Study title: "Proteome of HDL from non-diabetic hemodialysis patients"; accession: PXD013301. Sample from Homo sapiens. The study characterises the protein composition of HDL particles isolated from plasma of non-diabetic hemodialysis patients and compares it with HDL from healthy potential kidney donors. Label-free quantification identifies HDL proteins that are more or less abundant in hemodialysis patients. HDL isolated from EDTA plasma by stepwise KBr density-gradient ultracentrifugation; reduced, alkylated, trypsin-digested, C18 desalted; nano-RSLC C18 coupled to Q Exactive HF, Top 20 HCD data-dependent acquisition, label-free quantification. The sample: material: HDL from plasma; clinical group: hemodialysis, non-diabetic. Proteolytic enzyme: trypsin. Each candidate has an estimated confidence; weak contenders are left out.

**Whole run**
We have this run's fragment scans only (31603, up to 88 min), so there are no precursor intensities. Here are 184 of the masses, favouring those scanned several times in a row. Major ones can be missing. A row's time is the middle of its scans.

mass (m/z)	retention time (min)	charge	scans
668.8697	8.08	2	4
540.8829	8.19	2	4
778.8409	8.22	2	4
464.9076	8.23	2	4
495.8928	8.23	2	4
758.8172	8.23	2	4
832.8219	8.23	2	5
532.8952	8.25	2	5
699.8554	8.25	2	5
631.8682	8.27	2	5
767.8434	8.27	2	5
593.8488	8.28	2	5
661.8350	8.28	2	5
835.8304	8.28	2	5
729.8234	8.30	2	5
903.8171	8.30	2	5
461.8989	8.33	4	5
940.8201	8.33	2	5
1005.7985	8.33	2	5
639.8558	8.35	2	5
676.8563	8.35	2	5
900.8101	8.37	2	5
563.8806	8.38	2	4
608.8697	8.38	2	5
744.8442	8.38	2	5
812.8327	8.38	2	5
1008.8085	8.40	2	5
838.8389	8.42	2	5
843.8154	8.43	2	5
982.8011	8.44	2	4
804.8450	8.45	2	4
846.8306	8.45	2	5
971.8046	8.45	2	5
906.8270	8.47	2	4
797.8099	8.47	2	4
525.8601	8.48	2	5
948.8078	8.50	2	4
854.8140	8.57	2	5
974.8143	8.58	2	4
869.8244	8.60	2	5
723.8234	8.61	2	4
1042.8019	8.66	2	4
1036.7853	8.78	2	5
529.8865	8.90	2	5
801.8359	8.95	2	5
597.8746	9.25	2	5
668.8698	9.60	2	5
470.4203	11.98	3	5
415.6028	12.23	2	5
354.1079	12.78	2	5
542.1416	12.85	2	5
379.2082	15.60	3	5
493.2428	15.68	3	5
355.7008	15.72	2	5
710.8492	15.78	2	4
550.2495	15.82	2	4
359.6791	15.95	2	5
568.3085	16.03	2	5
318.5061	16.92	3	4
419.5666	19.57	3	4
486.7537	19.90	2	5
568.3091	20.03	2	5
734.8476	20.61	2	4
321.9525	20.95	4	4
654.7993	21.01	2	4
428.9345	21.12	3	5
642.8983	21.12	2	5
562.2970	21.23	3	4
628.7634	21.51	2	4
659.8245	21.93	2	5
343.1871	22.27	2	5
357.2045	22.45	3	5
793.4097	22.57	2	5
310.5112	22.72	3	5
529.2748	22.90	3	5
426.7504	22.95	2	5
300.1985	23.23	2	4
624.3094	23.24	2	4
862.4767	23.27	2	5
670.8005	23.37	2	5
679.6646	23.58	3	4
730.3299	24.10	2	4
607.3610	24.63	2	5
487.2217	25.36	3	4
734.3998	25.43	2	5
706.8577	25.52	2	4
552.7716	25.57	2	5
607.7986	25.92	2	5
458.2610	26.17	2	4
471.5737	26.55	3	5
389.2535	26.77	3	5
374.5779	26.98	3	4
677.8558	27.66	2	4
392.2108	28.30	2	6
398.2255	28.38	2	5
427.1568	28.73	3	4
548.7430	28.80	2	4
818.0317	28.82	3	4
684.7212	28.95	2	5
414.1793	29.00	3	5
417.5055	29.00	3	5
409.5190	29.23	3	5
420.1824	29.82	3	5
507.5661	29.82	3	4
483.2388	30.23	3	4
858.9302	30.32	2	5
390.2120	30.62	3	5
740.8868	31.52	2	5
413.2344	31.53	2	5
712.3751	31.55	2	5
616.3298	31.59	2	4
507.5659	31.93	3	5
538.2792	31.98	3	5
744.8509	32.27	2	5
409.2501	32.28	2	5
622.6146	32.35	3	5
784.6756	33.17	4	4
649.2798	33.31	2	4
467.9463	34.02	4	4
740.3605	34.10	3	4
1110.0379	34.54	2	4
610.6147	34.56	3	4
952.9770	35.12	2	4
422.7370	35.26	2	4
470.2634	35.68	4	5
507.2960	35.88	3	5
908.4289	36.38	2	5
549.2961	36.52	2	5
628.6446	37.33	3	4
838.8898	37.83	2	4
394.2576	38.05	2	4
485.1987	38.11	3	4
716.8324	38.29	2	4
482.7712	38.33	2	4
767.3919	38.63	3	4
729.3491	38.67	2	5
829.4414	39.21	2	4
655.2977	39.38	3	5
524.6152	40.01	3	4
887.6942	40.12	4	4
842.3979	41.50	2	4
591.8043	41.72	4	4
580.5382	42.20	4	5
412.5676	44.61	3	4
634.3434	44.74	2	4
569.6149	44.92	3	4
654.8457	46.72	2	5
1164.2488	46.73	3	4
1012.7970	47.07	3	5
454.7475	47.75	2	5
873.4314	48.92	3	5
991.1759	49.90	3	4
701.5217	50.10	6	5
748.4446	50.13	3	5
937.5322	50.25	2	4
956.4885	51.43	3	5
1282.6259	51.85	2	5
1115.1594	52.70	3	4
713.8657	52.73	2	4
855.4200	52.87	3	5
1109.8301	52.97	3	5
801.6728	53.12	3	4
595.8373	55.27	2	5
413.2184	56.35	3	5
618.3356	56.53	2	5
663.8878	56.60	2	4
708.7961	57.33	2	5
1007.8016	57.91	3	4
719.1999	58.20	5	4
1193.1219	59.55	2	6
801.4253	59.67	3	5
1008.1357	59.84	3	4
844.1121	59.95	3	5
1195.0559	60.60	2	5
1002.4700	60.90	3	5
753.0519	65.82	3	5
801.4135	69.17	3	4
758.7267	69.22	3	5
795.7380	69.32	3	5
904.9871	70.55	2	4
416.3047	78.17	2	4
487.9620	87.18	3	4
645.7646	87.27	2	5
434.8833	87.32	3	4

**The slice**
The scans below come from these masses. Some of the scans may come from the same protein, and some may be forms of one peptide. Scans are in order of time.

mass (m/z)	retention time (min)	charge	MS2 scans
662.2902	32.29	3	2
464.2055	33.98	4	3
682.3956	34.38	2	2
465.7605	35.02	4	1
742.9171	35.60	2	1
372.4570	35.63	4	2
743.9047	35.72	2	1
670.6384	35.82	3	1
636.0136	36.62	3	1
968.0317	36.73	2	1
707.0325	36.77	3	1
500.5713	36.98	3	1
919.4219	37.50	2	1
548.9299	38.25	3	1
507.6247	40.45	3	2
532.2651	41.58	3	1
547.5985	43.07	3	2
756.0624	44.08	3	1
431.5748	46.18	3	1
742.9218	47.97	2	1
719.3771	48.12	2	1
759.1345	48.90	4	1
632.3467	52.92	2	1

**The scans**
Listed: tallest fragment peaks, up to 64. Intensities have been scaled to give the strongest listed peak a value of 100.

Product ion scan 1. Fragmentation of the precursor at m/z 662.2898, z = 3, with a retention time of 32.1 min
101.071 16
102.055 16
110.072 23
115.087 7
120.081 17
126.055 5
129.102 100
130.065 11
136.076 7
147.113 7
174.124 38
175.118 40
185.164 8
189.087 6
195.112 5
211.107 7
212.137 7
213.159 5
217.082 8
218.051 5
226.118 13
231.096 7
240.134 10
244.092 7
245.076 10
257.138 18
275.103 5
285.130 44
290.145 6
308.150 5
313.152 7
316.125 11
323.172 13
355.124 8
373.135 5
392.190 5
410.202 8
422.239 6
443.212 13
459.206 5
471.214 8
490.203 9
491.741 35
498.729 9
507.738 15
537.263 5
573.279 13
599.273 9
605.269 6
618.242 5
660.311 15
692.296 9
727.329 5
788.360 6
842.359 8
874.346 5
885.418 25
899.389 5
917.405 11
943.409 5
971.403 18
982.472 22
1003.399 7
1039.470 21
ID: not identified

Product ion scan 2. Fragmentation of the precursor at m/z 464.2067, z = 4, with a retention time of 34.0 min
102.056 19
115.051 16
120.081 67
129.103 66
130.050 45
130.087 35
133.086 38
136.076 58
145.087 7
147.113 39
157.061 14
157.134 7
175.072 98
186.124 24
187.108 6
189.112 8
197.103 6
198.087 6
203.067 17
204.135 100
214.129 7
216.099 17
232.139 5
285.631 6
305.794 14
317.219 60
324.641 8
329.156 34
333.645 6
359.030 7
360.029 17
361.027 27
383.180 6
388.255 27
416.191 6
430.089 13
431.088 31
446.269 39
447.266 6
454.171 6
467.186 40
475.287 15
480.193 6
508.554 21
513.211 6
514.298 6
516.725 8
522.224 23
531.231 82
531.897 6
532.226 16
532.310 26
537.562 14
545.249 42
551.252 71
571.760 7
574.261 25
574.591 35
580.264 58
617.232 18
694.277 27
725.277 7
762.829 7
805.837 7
ID: DSGRDYVSQFEGSALGK + a potassium ion in place of a proton (+37.956 Da) (site open)
Estimated confidence: 90%
Annotated peaks:
- 120.08: imm. F
- 129.10: y1-H2O
- 130.09: y1-NH3
- 136.08: imm. Y
- 147.11: y1
- 175.07: a2
- 186.12: y2-H2O
- 187.11: y2-NH3
- 198.09: internal-SQ-H2O
- 203.07: b2
- 204.14: y2
- 214.13: internal-GR
- 216.10: internal-SQ
- 317.22: y3
- 329.16: internal-GRD
- 388.26: y4
- 416.19: b4
- 475.29: y5
- 513.21: b5-H2O
- 514.30: y6-H2O
- 522.22: y10-H2O 2+
- 531.23: y10 2+
- 532.31: y6
- 551.25: y15 3+
- 571.76: y11-H2O 2+
- 580.26: y16 3+
- 694.28: b6
- 725.28: b13-NH3 2+

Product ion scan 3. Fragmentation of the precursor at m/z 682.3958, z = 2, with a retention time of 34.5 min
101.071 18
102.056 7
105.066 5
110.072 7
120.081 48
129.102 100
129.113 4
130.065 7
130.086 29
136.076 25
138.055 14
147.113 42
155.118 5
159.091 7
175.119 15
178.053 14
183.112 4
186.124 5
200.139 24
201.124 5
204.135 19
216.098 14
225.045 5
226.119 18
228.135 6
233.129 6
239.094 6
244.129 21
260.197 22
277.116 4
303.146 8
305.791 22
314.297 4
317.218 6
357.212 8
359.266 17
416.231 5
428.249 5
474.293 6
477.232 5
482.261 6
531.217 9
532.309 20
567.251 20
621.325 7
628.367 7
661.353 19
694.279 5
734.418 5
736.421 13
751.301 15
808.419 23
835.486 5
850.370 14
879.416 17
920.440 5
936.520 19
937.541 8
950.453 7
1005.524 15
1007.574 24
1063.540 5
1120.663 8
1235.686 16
ID: KDLATVYVDVLK
Estimated confidence: 99%
Annotated peaks:
- 129.10: y1-H2O
- 130.09: y1-NH3
- 136.08: imm. Y
- 147.11: y1
- 226.12: b2-H2O
- 244.13: b2
- 260.20: y2
- 357.21: b3
- 359.27: y3
- 428.25: b4
- 474.29: y4
- 477.23: internal-VYVD
- 628.37: b6
- 736.42: y6
- 835.49: y7
- 1005.52: b9
- 1007.57: y9
- 1120.66: y10
- 1235.69: y11

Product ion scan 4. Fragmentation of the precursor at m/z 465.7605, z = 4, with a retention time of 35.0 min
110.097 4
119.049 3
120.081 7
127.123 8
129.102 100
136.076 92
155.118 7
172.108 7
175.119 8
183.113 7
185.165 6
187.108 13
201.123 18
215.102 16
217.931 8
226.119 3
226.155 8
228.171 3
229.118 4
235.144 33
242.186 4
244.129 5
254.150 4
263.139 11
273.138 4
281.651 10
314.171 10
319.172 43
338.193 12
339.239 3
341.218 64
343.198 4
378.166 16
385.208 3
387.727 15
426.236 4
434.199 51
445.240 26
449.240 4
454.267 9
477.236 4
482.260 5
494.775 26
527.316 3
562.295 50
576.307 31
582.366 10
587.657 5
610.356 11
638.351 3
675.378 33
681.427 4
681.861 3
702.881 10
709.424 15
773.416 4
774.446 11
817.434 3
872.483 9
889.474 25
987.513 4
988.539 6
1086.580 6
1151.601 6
ID: VKDLAT[-18.0106]VYVDVLKDSGR
Estimated confidence: 85%
Annotated peaks:
- 136.08: imm. Y
- 155.12: internal-T[-18.0106]V-CO
- 175.12: y1
- 183.11: internal-T[-18.0106]V
- 187.11: internal-VD-CO
- 201.12: internal-DL-CO
- 215.10: internal-VD
- 228.17: b2
- 229.12: internal-DL
- 235.14: internal-VY-CO
- 242.19: internal-LK
- 244.13: internal-KD
- 254.15: internal-AT[-18.0106]V
- 263.14: internal-VY
- 273.14: y5-NH3 2+
- 281.65: y5 2+
- 314.17: internal-VDV
- 319.17: y3
- 338.19: y6 2+
- 343.20: b3
- 378.17: internal-YVD
- 387.73: y7 2+
- 434.20: y4
- 445.24: y8 2+
- 477.24: internal-VYVD
- 494.78: y9 2+
- 527.32: b5
- 562.30: y5
- 576.31: y10 2+
- 587.66: y16 3+
- 610.36: b6
- 675.38: y6
- 681.43: a7
- 702.88: y13 2+
- 709.42: b7
- 774.45: y7
- 872.48: b8
- 889.47: y8
- 988.54: y9
- 1086.58: b10
- 1151.60: y10

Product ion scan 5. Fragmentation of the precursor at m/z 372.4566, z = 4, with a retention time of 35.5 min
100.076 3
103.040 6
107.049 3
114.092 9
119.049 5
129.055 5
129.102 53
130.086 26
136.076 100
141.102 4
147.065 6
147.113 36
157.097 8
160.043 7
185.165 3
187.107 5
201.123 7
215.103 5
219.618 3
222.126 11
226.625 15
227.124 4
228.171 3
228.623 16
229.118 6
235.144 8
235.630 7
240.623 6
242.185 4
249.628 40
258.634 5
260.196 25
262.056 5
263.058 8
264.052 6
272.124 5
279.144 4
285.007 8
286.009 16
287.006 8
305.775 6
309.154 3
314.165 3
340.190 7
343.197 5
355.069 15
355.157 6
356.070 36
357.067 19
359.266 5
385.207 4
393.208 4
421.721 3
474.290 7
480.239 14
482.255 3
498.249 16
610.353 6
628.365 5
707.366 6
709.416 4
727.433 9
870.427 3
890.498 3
Compared with scan 3, this peptide measures about 123.02 Da heavier. The peaks in common include scan 3's y1, y2 and y3.
ID: VKDLATVYVDVLK plus an aluminium ion in place of three protons (+23.958 Da), site not determined
Estimated confidence: 90%
Annotated peaks:
- 129.10: y1-H2O
- 130.09: y1-NH3
- 136.08: imm. Y
- 147.11: y1
- 201.12: internal-TV
- 228.17: b2
- 229.12: internal-DL
- 240.62: y4-H2O 2+
- 242.19: y2-H2O
- 249.63: y4 2+
- 260.20: y2
- 343.20: b3
- 359.27: y3
- 480.24: y4-H2O
- 498.25: y4
- 610.35: b6-H2O
- 628.37: b6
- 709.42: b7-H2O
- 727.43: b7
- 890.50: b8

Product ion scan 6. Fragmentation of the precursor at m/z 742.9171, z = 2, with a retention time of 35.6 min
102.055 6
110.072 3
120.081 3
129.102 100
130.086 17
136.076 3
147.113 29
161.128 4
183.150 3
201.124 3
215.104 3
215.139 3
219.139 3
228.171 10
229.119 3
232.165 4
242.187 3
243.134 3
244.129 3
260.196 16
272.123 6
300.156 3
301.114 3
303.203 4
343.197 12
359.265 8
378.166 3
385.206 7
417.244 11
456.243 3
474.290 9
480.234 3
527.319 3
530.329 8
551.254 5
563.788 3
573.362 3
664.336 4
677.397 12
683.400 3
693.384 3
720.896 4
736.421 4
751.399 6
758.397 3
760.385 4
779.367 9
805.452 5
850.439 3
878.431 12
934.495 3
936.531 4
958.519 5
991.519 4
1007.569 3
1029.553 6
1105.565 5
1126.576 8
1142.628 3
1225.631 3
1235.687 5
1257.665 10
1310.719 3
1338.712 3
ID: no confident match

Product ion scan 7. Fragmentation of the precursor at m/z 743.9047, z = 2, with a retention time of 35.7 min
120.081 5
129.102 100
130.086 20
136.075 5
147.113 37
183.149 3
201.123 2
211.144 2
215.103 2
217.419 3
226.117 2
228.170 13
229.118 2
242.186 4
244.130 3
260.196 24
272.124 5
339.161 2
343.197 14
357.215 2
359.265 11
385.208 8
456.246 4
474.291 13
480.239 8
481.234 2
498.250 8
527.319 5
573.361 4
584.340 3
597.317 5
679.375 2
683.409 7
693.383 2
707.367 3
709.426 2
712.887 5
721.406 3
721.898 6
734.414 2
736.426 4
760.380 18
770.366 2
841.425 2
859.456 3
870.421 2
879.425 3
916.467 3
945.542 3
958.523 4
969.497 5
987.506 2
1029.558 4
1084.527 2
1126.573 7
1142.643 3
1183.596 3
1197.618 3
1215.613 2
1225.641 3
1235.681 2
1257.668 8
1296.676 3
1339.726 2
ID: unidentified

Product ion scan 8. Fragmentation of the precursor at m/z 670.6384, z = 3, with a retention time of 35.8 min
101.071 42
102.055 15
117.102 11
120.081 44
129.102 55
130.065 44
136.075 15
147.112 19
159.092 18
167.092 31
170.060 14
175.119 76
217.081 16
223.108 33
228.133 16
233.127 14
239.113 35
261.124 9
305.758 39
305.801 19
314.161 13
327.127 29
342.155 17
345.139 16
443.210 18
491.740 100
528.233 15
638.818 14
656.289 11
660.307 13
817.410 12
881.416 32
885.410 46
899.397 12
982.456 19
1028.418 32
ID: [+57.0215]-HFWQQDEPPQSPWDR
Estimated confidence: 25%
Other candidates: H[+57.0215]FWQQDEPPQSPWDR (prob. 15%)
Localization is not certain.
Annotated peaks (first sequence):
- 101.07: imm. Q
- 102.06: imm. E
- 120.08: imm. F
- 159.09: imm. W
- 167.09: a1
- 175.12: y1
- 314.16: a2
- 342.16: b2
- 443.21: y7 2+
- 491.74: y8 2+
- 528.23: b3
- 656.29: b4
- 660.31: y5
- 885.41: y7
- 982.46: y8
- 1028.42: b7

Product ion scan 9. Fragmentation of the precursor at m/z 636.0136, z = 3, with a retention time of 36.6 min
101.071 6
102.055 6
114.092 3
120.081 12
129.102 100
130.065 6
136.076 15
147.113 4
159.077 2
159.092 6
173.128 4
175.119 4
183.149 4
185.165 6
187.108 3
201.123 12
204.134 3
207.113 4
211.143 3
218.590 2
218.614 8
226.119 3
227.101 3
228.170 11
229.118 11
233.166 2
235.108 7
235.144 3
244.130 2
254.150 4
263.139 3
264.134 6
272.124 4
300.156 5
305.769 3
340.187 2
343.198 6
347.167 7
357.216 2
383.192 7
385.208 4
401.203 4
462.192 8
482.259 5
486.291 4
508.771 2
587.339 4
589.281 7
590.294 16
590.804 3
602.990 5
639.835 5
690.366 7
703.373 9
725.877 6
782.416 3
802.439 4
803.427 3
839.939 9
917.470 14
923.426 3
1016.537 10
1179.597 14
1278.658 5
Against scan 4, the neutral mass is about 46.01 Da heavier. Shared peaks include that scan's b2, b3 and y1. Shifted by that mass, divided by the ion's charge: that scan's y13 2+ to 725.88, y16 3+ to 602.99.
ID: VKDLATVYVDVLKDS[+27.9949]GR
Estimated confidence: 85%
Annotated peaks:
- 136.08: imm. Y
- 175.12: y1
- 211.14: b2-NH3
- 228.17: b2
- 300.16: internal-DLA
- 343.20: b3
- 347.17: y3
- 401.20: internal-DLAT
- 462.19: y4
- 508.77: y9 2+
- 590.29: y5
- 602.99: y16 3+
- 639.84: y11 2+
- 690.37: y12 2+
- 703.37: y6
- 725.88: y13 2+
- 782.42: y14 2+
- 802.44: y7
- 839.94: y15 2+
- 917.47: y8
- 1016.54: y9
- 1179.60: y10
- 1278.66: y11

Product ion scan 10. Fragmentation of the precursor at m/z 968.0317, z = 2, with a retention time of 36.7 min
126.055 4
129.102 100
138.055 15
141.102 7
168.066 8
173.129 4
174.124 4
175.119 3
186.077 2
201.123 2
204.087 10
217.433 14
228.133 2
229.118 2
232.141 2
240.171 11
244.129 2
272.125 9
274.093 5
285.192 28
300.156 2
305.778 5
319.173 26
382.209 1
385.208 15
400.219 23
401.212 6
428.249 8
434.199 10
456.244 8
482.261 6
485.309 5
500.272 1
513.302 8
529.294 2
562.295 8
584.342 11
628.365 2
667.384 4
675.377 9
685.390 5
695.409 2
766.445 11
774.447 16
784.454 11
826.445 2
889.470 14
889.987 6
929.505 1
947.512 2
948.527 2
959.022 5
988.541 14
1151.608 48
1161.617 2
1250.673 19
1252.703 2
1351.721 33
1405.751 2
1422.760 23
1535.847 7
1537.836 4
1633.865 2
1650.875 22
Compared with scan 4, this peptide measures about 75.04 Da heavier. Recurring here: scan 4's y3, y4, y5, y6, y7, y8, y9 and y10. Shifted by that mass: scan 4's b6 to 685.39, b7 to 784.45, b8 to 947.51, b10 to 1161.62.
ID: [+57.0215]-VKDLATVYVDVLKDSGR
Estimated confidence: 85%
Annotated peaks:
- 129.10: a1
- 173.13: internal-TV-CO
- 175.12: y1
- 201.12: internal-TV
- 229.12: internal-DL
- 232.14: y2
- 244.13: internal-KD
- 285.19: b2
- 300.16: internal-DLA
- 319.17: y3
- 382.21: b3-H2O
- 400.22: b3
- 428.25: internal-KDLA
- 434.20: y4
- 485.31: a4
- 513.30: b4
- 562.30: y5
- 584.34: b5
- 667.38: b6-H2O
- 675.38: y6
- 685.39: b6
- 766.45: b7-H2O
- 774.45: y7
- 784.45: b7
- 889.47: y8
- 889.99: y16 2+
- 929.51: b8-H2O
- 947.51: b8
- 959.02: parent-H2O 2+
- 988.54: y9
- 1151.61: y10
- 1161.62: b10
- 1250.67: y11
- 1351.72: y12
- 1422.76: y13
- 1535.85: y14
- 1650.88: y15

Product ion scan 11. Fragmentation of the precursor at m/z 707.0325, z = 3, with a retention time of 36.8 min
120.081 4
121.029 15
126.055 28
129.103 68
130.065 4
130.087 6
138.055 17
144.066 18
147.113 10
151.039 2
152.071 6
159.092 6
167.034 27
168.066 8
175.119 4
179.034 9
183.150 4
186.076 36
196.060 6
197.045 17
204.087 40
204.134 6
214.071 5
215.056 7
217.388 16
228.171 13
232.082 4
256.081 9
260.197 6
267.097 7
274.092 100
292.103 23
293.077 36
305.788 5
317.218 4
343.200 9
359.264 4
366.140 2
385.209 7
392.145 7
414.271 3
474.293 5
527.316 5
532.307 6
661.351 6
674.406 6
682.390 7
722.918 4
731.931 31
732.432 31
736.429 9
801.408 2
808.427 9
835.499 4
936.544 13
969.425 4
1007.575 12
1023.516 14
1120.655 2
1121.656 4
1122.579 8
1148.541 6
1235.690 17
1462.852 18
ID: VKDLAT[+656.2276]VYVDVLK
Estimated confidence: 90%
Annotated peaks:
- 129.10: y1-H2O
- 130.09: y1-NH3
- 138.06: HexNAc fragment
- 144.07: HexNAc fragment
- 147.11: y1
- 168.07: HexNAc-2H2O
- 186.08: HexNAc-H2O
- 204.09: HexNAc
- 228.17: b2
- 260.20: y2
- 274.09: NeuAc-H2O
- 292.10: NeuAc
- 343.20: b3
- 359.26: y3
- 366.14: HexHexNAc
- 474.29: y4
- 527.32: b5
- 682.39: y12 2+
- 731.93: Y0 2+
- 732.43: Y0 2+ M+1
- 736.43: y6
- 835.50: y7
- 936.54: y8
- 1007.58: y9
- 1120.66: y10
- 1235.69: y11
- 1462.85: Y0

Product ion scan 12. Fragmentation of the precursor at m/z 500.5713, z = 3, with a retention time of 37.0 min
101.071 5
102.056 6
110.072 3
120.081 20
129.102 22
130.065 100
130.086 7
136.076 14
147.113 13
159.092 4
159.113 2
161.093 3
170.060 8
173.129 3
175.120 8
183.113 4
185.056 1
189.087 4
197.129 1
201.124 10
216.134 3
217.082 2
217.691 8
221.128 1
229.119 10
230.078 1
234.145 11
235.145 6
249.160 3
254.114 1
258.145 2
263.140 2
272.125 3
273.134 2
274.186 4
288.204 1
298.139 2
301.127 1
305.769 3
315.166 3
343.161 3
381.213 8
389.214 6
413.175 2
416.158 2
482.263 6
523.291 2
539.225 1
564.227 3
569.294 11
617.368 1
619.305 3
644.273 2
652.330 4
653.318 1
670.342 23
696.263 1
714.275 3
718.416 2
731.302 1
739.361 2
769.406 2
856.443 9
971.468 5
ID: LDNWDSVTSTFSK
Estimated confidence: 99%
Annotated peaks:
- 120.08: imm. F
- 129.10: y1-H2O
- 130.09: y1-NH3
- 147.11: y1
- 159.09: imm. W
- 201.12: a2
- 216.13: y2-H2O
- 229.12: b2
- 234.15: y2
- 315.17: a3
- 343.16: b3
- 381.21: y3
- 416.16: internal-DNW
- 482.26: y4
- 569.29: y5
- 644.27: b5
- 652.33: y6-H2O
- 653.32: y6-NH3
- 670.34: y6
- 714.28: b6-NH3
- 731.30: b6
- 769.41: y7
- 856.44: y8
- 971.47: y9

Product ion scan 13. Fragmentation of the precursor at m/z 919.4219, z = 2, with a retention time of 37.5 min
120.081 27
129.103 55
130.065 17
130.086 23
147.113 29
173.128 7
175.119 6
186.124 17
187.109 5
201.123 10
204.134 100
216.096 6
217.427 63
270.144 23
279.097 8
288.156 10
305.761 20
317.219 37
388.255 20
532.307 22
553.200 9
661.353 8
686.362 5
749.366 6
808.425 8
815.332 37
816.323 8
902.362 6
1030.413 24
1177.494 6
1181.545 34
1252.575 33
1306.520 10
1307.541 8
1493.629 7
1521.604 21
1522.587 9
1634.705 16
Against scan 2, this peptide measures about 15.97 Da lighter. Shared peaks include that scan's y1, y2, y3, y4 and y6.
ID: DSGRDYVSQFEGSALGK with a sodium ion in place of a proton (+21.982 Da); the site is not settled
Estimated confidence: 90%
Annotated peaks:
- 120.08: imm. F
- 129.10: y1-H2O
- 130.09: y1-NH3
- 147.11: y1
- 186.12: y2-H2O
- 187.11: y2-NH3
- 204.13: y2
- 216.10: internal-SQ
- 279.10: internal-DY
- 317.22: y3
- 388.26: y4
- 532.31: y6
- 553.20: b5
- 661.35: y7
- 808.43: y8
- 815.33: b7
- 902.36: b8
- 1030.41: b9
- 1177.49: b10
- 1306.52: b11
- 1493.63: a14
- 1521.60: b14
- 1634.71: b15

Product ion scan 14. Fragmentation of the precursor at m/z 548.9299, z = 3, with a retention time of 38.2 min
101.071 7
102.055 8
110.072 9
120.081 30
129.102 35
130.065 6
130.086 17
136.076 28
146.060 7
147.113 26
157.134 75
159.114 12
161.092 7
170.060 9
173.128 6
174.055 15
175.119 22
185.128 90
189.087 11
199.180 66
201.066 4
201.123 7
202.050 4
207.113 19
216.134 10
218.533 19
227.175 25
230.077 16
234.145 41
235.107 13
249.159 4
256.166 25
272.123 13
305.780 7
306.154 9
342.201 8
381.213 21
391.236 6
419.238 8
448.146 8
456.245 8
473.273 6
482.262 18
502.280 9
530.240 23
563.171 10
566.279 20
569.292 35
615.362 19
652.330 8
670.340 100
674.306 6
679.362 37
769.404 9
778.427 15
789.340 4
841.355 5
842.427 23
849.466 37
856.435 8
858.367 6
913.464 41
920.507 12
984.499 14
Compared with scan 12, this peptide measures about 145.08 Da heavier. Recurring here: that scan's y1, y2, y3, y4, y5, y6, y7 and y8. Shifted by that mass: that scan's b5 to 789.34 (b6 here).
ID: LLDNW[+31.9898]DSVTSTFSK
Estimated confidence: 90%
Annotated peaks:
- 120.08: imm. F
- 129.10: y1-H2O
- 130.09: y1-NH3
- 147.11: y1
- 199.18: a2
- 216.13: y2-H2O
- 227.18: b2
- 234.15: y2
- 342.20: b3
- 381.21: y3
- 448.15: internal-DNW[+31.9898]
- 456.25: b4
- 482.26: y4
- 563.17: internal-DNW[+31.9898]D
- 569.29: y5
- 652.33: y6-H2O
- 670.34: y6
- 674.31: b5
- 769.40: y7
- 789.34: b6
- 856.44: y8
- 858.37: b7-H2O

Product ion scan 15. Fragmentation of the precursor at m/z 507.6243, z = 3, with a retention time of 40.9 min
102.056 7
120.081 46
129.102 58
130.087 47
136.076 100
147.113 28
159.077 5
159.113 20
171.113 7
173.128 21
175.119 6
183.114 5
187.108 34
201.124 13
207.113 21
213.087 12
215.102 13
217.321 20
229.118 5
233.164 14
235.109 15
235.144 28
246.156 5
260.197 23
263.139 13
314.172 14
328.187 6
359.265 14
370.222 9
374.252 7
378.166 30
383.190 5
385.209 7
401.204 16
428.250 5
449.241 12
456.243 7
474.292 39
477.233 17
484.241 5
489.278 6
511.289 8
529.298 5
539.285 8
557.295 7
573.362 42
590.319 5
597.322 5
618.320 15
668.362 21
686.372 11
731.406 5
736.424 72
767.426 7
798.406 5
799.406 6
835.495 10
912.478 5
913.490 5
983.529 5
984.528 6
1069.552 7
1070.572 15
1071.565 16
Compared with scan 5, the neutral mass is about 34.05 Da heavier. The peaks in common include that scan's y1, y2 and y3.
ID: VK[+58.0055]DLATVYVDVLK
Estimated confidence: 70%
Annotated peaks:
- 129.10: y1-H2O
- 130.09: y1-NH3
- 136.08: imm. Y
- 147.11: y1
- 173.13: internal-TV-CO
- 183.11: internal-TV-H2O
- 187.11: internal-VD-CO
- 201.12: internal-TV
- 215.10: internal-VD
- 229.12: internal-DL
- 235.14: internal-VY-CO
- 260.20: y2
- 263.14: internal-VY
- 314.17: internal-VDV
- 328.19: internal-DVL
- 359.27: y3
- 378.17: internal-YVD
- 383.19: b3-H2O
- 401.20: b3
- 474.29: y4
- 477.23: internal-VYVD
- 573.36: y5
- 668.36: b6-H2O
- 686.37: b6
- 736.42: y6
- 767.43: b7-H2O
- 835.50: y7

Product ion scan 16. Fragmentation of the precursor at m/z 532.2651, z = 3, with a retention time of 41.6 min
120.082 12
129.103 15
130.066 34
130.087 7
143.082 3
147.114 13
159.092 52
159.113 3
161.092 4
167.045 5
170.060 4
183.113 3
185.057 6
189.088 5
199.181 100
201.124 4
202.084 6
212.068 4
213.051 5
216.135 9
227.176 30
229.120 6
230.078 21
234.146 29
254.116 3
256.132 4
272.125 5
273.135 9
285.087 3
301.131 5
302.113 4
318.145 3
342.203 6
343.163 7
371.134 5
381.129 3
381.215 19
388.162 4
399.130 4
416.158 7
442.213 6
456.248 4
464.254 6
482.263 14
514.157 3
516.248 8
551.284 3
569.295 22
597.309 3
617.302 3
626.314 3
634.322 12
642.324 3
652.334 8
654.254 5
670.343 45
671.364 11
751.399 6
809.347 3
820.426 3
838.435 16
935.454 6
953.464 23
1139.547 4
Compared with scan 14, this peptide measures about 49.99 Da lighter. The peaks in common include that scan's b2, b3, b4, y1, y2, y3, y4 and y5.
ID: LLDNWDSVT[-18.0106]STFSK
Estimated confidence: 55%
Other candidates: LLDNWDS[-18.0106]VTSTFSK (prob. 30%)
Localization is not certain.
Annotated peaks (first sequence):
- 120.08: imm. F
- 129.10: y1-H2O
- 130.09: y1-NH3
- 147.11: y1
- 159.09: imm. W
- 161.09: internal-ST-CO
- 183.11: internal-VT[-18.0106]
- 189.09: internal-ST
- 199.18: a2
- 201.12: internal-LD-CO
- 202.08: internal-DN-CO
- 216.14: y2-H2O
- 227.18: b2
- 229.12: internal-LD
- 230.08: internal-DN
- 234.15: y2
- 254.12: internal-T[-18.0106]ST-H2O
- 272.13: internal-T[-18.0106]ST
- 273.14: internal-NW-CO
- 301.13: internal-NW
- 302.11: internal-WD
- 342.20: b3
- 343.16: internal-LDN
- 381.22: y3
- 416.16: internal-DNW
- 456.25: b4
- 464.25: y4-H2O
- 482.26: y4
- 551.28: y5-H2O
- 569.30: y5
- 634.32: y6-H2O
- 642.32: b5
- 652.33: y6
- 751.40: y7
- 820.43: y8-H2O
- 838.44: y8
- 935.45: y9-H2O
- 953.46: y9
- 1139.55: y10

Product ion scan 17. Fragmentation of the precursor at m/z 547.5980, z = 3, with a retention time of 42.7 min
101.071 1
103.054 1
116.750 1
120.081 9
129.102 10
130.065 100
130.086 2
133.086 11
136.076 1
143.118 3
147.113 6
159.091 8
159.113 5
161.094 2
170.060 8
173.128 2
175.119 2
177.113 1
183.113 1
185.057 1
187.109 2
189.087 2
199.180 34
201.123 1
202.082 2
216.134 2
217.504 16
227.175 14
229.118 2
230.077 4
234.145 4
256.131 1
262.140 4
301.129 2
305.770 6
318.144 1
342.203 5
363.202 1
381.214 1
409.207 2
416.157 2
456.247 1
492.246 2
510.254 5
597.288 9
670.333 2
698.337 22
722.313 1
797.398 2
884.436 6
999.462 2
Relative to scan 14, the neutral mass is about 4.00 Da lighter. Recurring here: that scan's b2, b3, b4, y1, y2 and y3.
ID: LLDNWDSVTST[+27.9949]FSK
Estimated confidence: 80%
Other candidates: LLDNWDSVTSTFS[+27.9949]K (prob. 5%)
Localization is not certain.
Annotated peaks (first sequence):
- 120.08: imm. F
- 129.10: y1-H2O
- 130.09: y1-NH3
- 147.11: y1
- 159.09: imm. W
- 159.11: internal-SV-CO
- 161.09: internal-TS-CO
- 173.13: internal-VT-CO
- 183.11: internal-VT-H2O
- 187.11: internal-SV
- 189.09: internal-TS
- 199.18: a2
- 201.12: internal-VT
- 202.08: internal-DN-CO
- 216.13: y2-H2O
- 227.18: b2
- 229.12: internal-LD
- 230.08: internal-DN
- 234.15: y2
- 301.13: internal-NW
- 342.20: b3
- 363.20: y3-H2O
- 381.21: y3
- 416.16: internal-DNW
- 456.25: b4
- 492.25: y4-H2O
- 510.25: y4
- 597.29: y5
- 698.34: y6
- 797.40: y7
- 884.44: y8
- 999.46: y9

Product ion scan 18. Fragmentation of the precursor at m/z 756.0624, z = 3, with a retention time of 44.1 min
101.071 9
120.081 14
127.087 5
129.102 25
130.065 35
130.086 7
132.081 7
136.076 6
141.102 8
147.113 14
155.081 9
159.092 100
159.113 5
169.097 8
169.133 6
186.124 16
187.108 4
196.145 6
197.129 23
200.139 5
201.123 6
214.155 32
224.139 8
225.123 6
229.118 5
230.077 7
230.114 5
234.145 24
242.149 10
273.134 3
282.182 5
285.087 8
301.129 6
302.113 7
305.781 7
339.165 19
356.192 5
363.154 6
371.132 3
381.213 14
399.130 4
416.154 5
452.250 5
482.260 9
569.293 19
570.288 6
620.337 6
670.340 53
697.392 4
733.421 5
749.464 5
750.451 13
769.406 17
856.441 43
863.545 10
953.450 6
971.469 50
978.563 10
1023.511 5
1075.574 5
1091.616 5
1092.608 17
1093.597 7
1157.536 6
Against scan 12, the neutral mass is about 766.47 Da heavier. Recurring here: scan 12's y2, y3, y4, y5, y6, y7, y8 and y9.
ID: QLNLK[+57.0215]LLDNWDSVTSTFSK
Estimated confidence: 75%
Annotated peaks:
- 101.07: a1
- 120.08: imm. F
- 129.10: y1-H2O
- 130.09: y1-NH3
- 147.11: y1
- 159.09: imm. W
- 159.11: internal-SV-CO
- 169.10: internal-SV-H2O
- 187.11: internal-SV
- 201.12: internal-VT
- 214.16: a2
- 224.14: b2-H2O
- 225.12: b2-NH3
- 229.12: internal-LD
- 230.08: internal-DN
- 234.15: y2
- 242.15: b2
- 273.13: internal-NW-CO
- 301.13: internal-NW
- 302.11: internal-WD
- 339.17: b3-NH3
- 356.19: b3
- 381.21: y3
- 416.15: internal-DNW
- 452.25: b4-NH3
- 482.26: y4
- 569.29: y5
- 670.34: y6
- 749.46: b6-H2O
- 750.45: b6-NH3
- 769.41: y7
- 856.44: y8
- 953.45: y9-H2O
- 971.47: y9
- 978.56: b8-NH3
- 1091.62: b9-H2O
- 1092.61: b9-NH3

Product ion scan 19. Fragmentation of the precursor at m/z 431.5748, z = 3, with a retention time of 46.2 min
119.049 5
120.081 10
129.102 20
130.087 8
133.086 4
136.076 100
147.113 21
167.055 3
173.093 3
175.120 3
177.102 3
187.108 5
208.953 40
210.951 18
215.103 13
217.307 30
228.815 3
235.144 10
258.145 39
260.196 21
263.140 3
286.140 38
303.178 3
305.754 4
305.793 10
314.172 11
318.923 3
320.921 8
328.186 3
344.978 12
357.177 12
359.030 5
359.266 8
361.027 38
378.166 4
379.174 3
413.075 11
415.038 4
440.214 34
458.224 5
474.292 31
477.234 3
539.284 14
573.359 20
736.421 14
Compared with scan 3, the neutral mass is about 71.07 Da lighter. The peaks in common include that scan's y1, y2, y3, y4 and y6. Shifted by that mass: that scan's b3 to 286.14 (b2 here), b4 to 357.18 (b3 here).
ID: [+57.0215]-DLATVYVDVLK
Estimated confidence: 60%
Other candidates: D[+57.0215]LATVYVDVLK (prob. 10%)
Localization is not certain.
Annotated peaks (first sequence):
- 129.10: y1-H2O
- 130.09: y1-NH3
- 136.08: imm. Y
- 147.11: y1
- 173.09: internal-AT
- 187.11: internal-VD-CO
- 215.10: internal-VD
- 235.14: internal-VY-CO
- 258.15: a2
- 260.20: y2
- 263.14: internal-VY
- 286.14: b2
- 314.17: internal-VDV
- 328.19: internal-DVL
- 357.18: b3
- 359.27: y3
- 378.17: internal-YVD
- 440.21: b4-H2O
- 458.22: b4
- 474.29: y4
- 477.23: internal-VYVD
- 539.28: b5-H2O
- 573.36: y5
- 736.42: y6

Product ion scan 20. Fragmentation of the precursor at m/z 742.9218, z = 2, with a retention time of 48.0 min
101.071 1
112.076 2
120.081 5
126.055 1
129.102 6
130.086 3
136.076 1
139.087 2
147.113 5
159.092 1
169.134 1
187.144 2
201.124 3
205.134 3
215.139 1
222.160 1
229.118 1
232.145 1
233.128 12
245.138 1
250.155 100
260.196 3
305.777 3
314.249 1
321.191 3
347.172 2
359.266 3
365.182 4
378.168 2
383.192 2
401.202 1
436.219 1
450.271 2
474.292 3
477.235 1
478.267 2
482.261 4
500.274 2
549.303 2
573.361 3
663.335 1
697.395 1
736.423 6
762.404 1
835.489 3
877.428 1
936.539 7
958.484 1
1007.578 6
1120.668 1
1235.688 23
ID: no reliable match

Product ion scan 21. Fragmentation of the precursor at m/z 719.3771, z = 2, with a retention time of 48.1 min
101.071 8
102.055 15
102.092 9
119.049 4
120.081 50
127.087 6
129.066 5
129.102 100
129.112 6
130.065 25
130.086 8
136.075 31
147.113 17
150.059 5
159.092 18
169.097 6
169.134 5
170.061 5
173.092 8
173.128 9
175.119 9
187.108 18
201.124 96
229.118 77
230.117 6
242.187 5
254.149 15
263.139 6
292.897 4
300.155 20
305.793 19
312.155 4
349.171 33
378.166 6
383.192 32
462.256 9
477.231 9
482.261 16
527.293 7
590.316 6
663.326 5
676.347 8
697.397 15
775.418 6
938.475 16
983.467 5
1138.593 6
ID: DLATVYVDVLKDS
Estimated confidence: 99%
Annotated peaks:
- 136.08: imm. Y
- 173.09: internal-AT
- 201.12: a2
- 229.12: b2
- 242.19: internal-LK
- 263.14: internal-VY
- 300.16: b3
- 349.17: y3
- 378.17: internal-YVD
- 383.19: b4-H2O
- 462.26: y4
- 477.23: internal-VYVD
- 482.26: b5-H2O
- 663.33: b6
- 676.35: y6
- 775.42: y7
- 938.48: y8
- 1138.59: y10

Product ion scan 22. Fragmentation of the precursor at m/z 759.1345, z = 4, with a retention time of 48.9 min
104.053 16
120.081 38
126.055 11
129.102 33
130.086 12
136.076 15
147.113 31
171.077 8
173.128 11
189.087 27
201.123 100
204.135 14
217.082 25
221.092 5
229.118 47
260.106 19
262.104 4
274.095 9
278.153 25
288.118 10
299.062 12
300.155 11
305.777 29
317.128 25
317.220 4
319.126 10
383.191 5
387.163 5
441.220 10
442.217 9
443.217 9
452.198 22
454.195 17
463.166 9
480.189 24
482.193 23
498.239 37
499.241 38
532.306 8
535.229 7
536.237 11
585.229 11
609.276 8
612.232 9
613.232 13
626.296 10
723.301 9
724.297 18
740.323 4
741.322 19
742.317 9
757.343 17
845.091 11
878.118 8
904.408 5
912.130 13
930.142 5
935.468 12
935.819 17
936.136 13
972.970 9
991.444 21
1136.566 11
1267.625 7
Against scan 2, the neutral mass is about 1179.71 Da heavier. Shared peaks include that scan's y1, y2, y3 and y6.
ID: DLATVYVDVLKDSGRDYVSQ[+0.9840]FEGSALGK
Estimated confidence: 70%
Annotated peaks:
- 120.08: imm. F
- 129.10: y1-H2O
- 130.09: y1-NH3
- 136.08: imm. Y
- 147.11: y1
- 201.12: a2
- 204.14: y2
- 229.12: b2
- 300.16: b3
- 317.22: y3
- 383.19: b4-H2O
- 532.31: y6
- 912.13: y25 3+
- 972.97: y18 2+
- 1136.57: y21 2+
- 1267.63: y23 2+

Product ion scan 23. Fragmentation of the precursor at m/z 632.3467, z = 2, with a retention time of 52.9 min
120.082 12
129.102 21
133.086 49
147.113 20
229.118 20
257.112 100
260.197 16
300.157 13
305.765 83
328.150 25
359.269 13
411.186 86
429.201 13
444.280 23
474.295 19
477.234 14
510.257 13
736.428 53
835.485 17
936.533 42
Relative to scan 3, the neutral mass is about 100.10 Da lighter. The peaks in common include scan 3's y1, y2, y3, y4, y6 and y7. Shifted by that mass: scan 3's b3 to 257.11 (b2 here), b4 to 328.15 (b3 here).
ID: [+27.9949]-DLATVYVDVLK
Estimated confidence: 90%
Annotated peaks:
- 129.10: y1-H2O
- 147.11: y1
- 229.12: a2
- 257.11: b2
- 260.20: y2
- 300.16: a3
- 328.15: b3
- 359.27: y3
- 411.19: b4-H2O
- 429.20: b4
- 474.30: y4
- 477.23: internal-VYVD
- 510.26: b5-H2O
- 736.43: y6
- 835.49: y7
- 936.53: y8

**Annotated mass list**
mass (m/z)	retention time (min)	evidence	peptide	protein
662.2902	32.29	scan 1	unknown	-
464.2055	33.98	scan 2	DSGRDYVSQFEGSALGK + a potassium ion in place of a proton (+37.956 Da) (site open)	APOA1
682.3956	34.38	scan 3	KDLATVYVDVLK	APOA1
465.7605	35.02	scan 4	VKDLAT[-18.0106]VYVDVLKDSGR	APOA1
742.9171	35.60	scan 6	unknown	-
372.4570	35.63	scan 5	VKDLATVYVDVLK plus an aluminium ion in place of three protons (+23.958 Da), site not determined	APOA1
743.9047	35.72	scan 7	unknown	-
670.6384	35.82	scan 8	[+57.0215]-HFWQQDEPPQSPWDR (only a guess)	APOA1, if the peptide is right
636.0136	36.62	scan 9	VKDLATVYVDVLKDS[+27.9949]GR	APOA1
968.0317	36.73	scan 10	[+57.0215]-VKDLATVYVDVLKDSGR	APOA1
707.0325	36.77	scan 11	VKDLAT[+656.2276]VYVDVLK	APOA1
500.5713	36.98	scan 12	LDNWDSVTSTFSK	APOA1
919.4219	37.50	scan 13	DSGRDYVSQFEGSALGK plus a sodium ion in place of a proton (+21.982 Da), site not determined	APOA1
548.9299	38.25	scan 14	LLDNW[+31.9898]DSVTSTFSK	APOA1
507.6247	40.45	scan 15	VK[+58.0055]DLATVYVDVLK (uncertain)	APOA1, if the peptide is right
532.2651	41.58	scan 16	LLDNWDSVT[-18.0106]STFSK (site uncertain)	APOA1
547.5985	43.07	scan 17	LLDNWDSVTST[+27.9949]FSK (site uncertain)	APOA1
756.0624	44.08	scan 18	QLNLK[+57.0215]LLDNWDSVTSTFSK (uncertain)	APOA1, if the peptide is right
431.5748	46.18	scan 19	[+57.0215]-DLATVYVDVLK (uncertain)	APOA1, if the peptide is right
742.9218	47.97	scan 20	unknown	-
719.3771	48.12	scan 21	DLATVYVDVLKDS	APOA1
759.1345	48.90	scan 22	DLATVYVDVLKDSGRDYVSQ[+0.9840]FEGSALGK (uncertain)	APOA1, if the peptide is right
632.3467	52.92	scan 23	[+27.9949]-DLATVYVDVLK	APOA1

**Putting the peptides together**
- Scans 2, 3, 4, 5, 9, 10, 11, 12, 13, 14, 16, 17, 21 and 23: 8 peptides of Apolipoprotein A-I (APOA1, P02647). These scans cover residues 35-64 and 70-83 of its 267 residues. Scans 8, 15, 18, 19 and 22 may belong here too.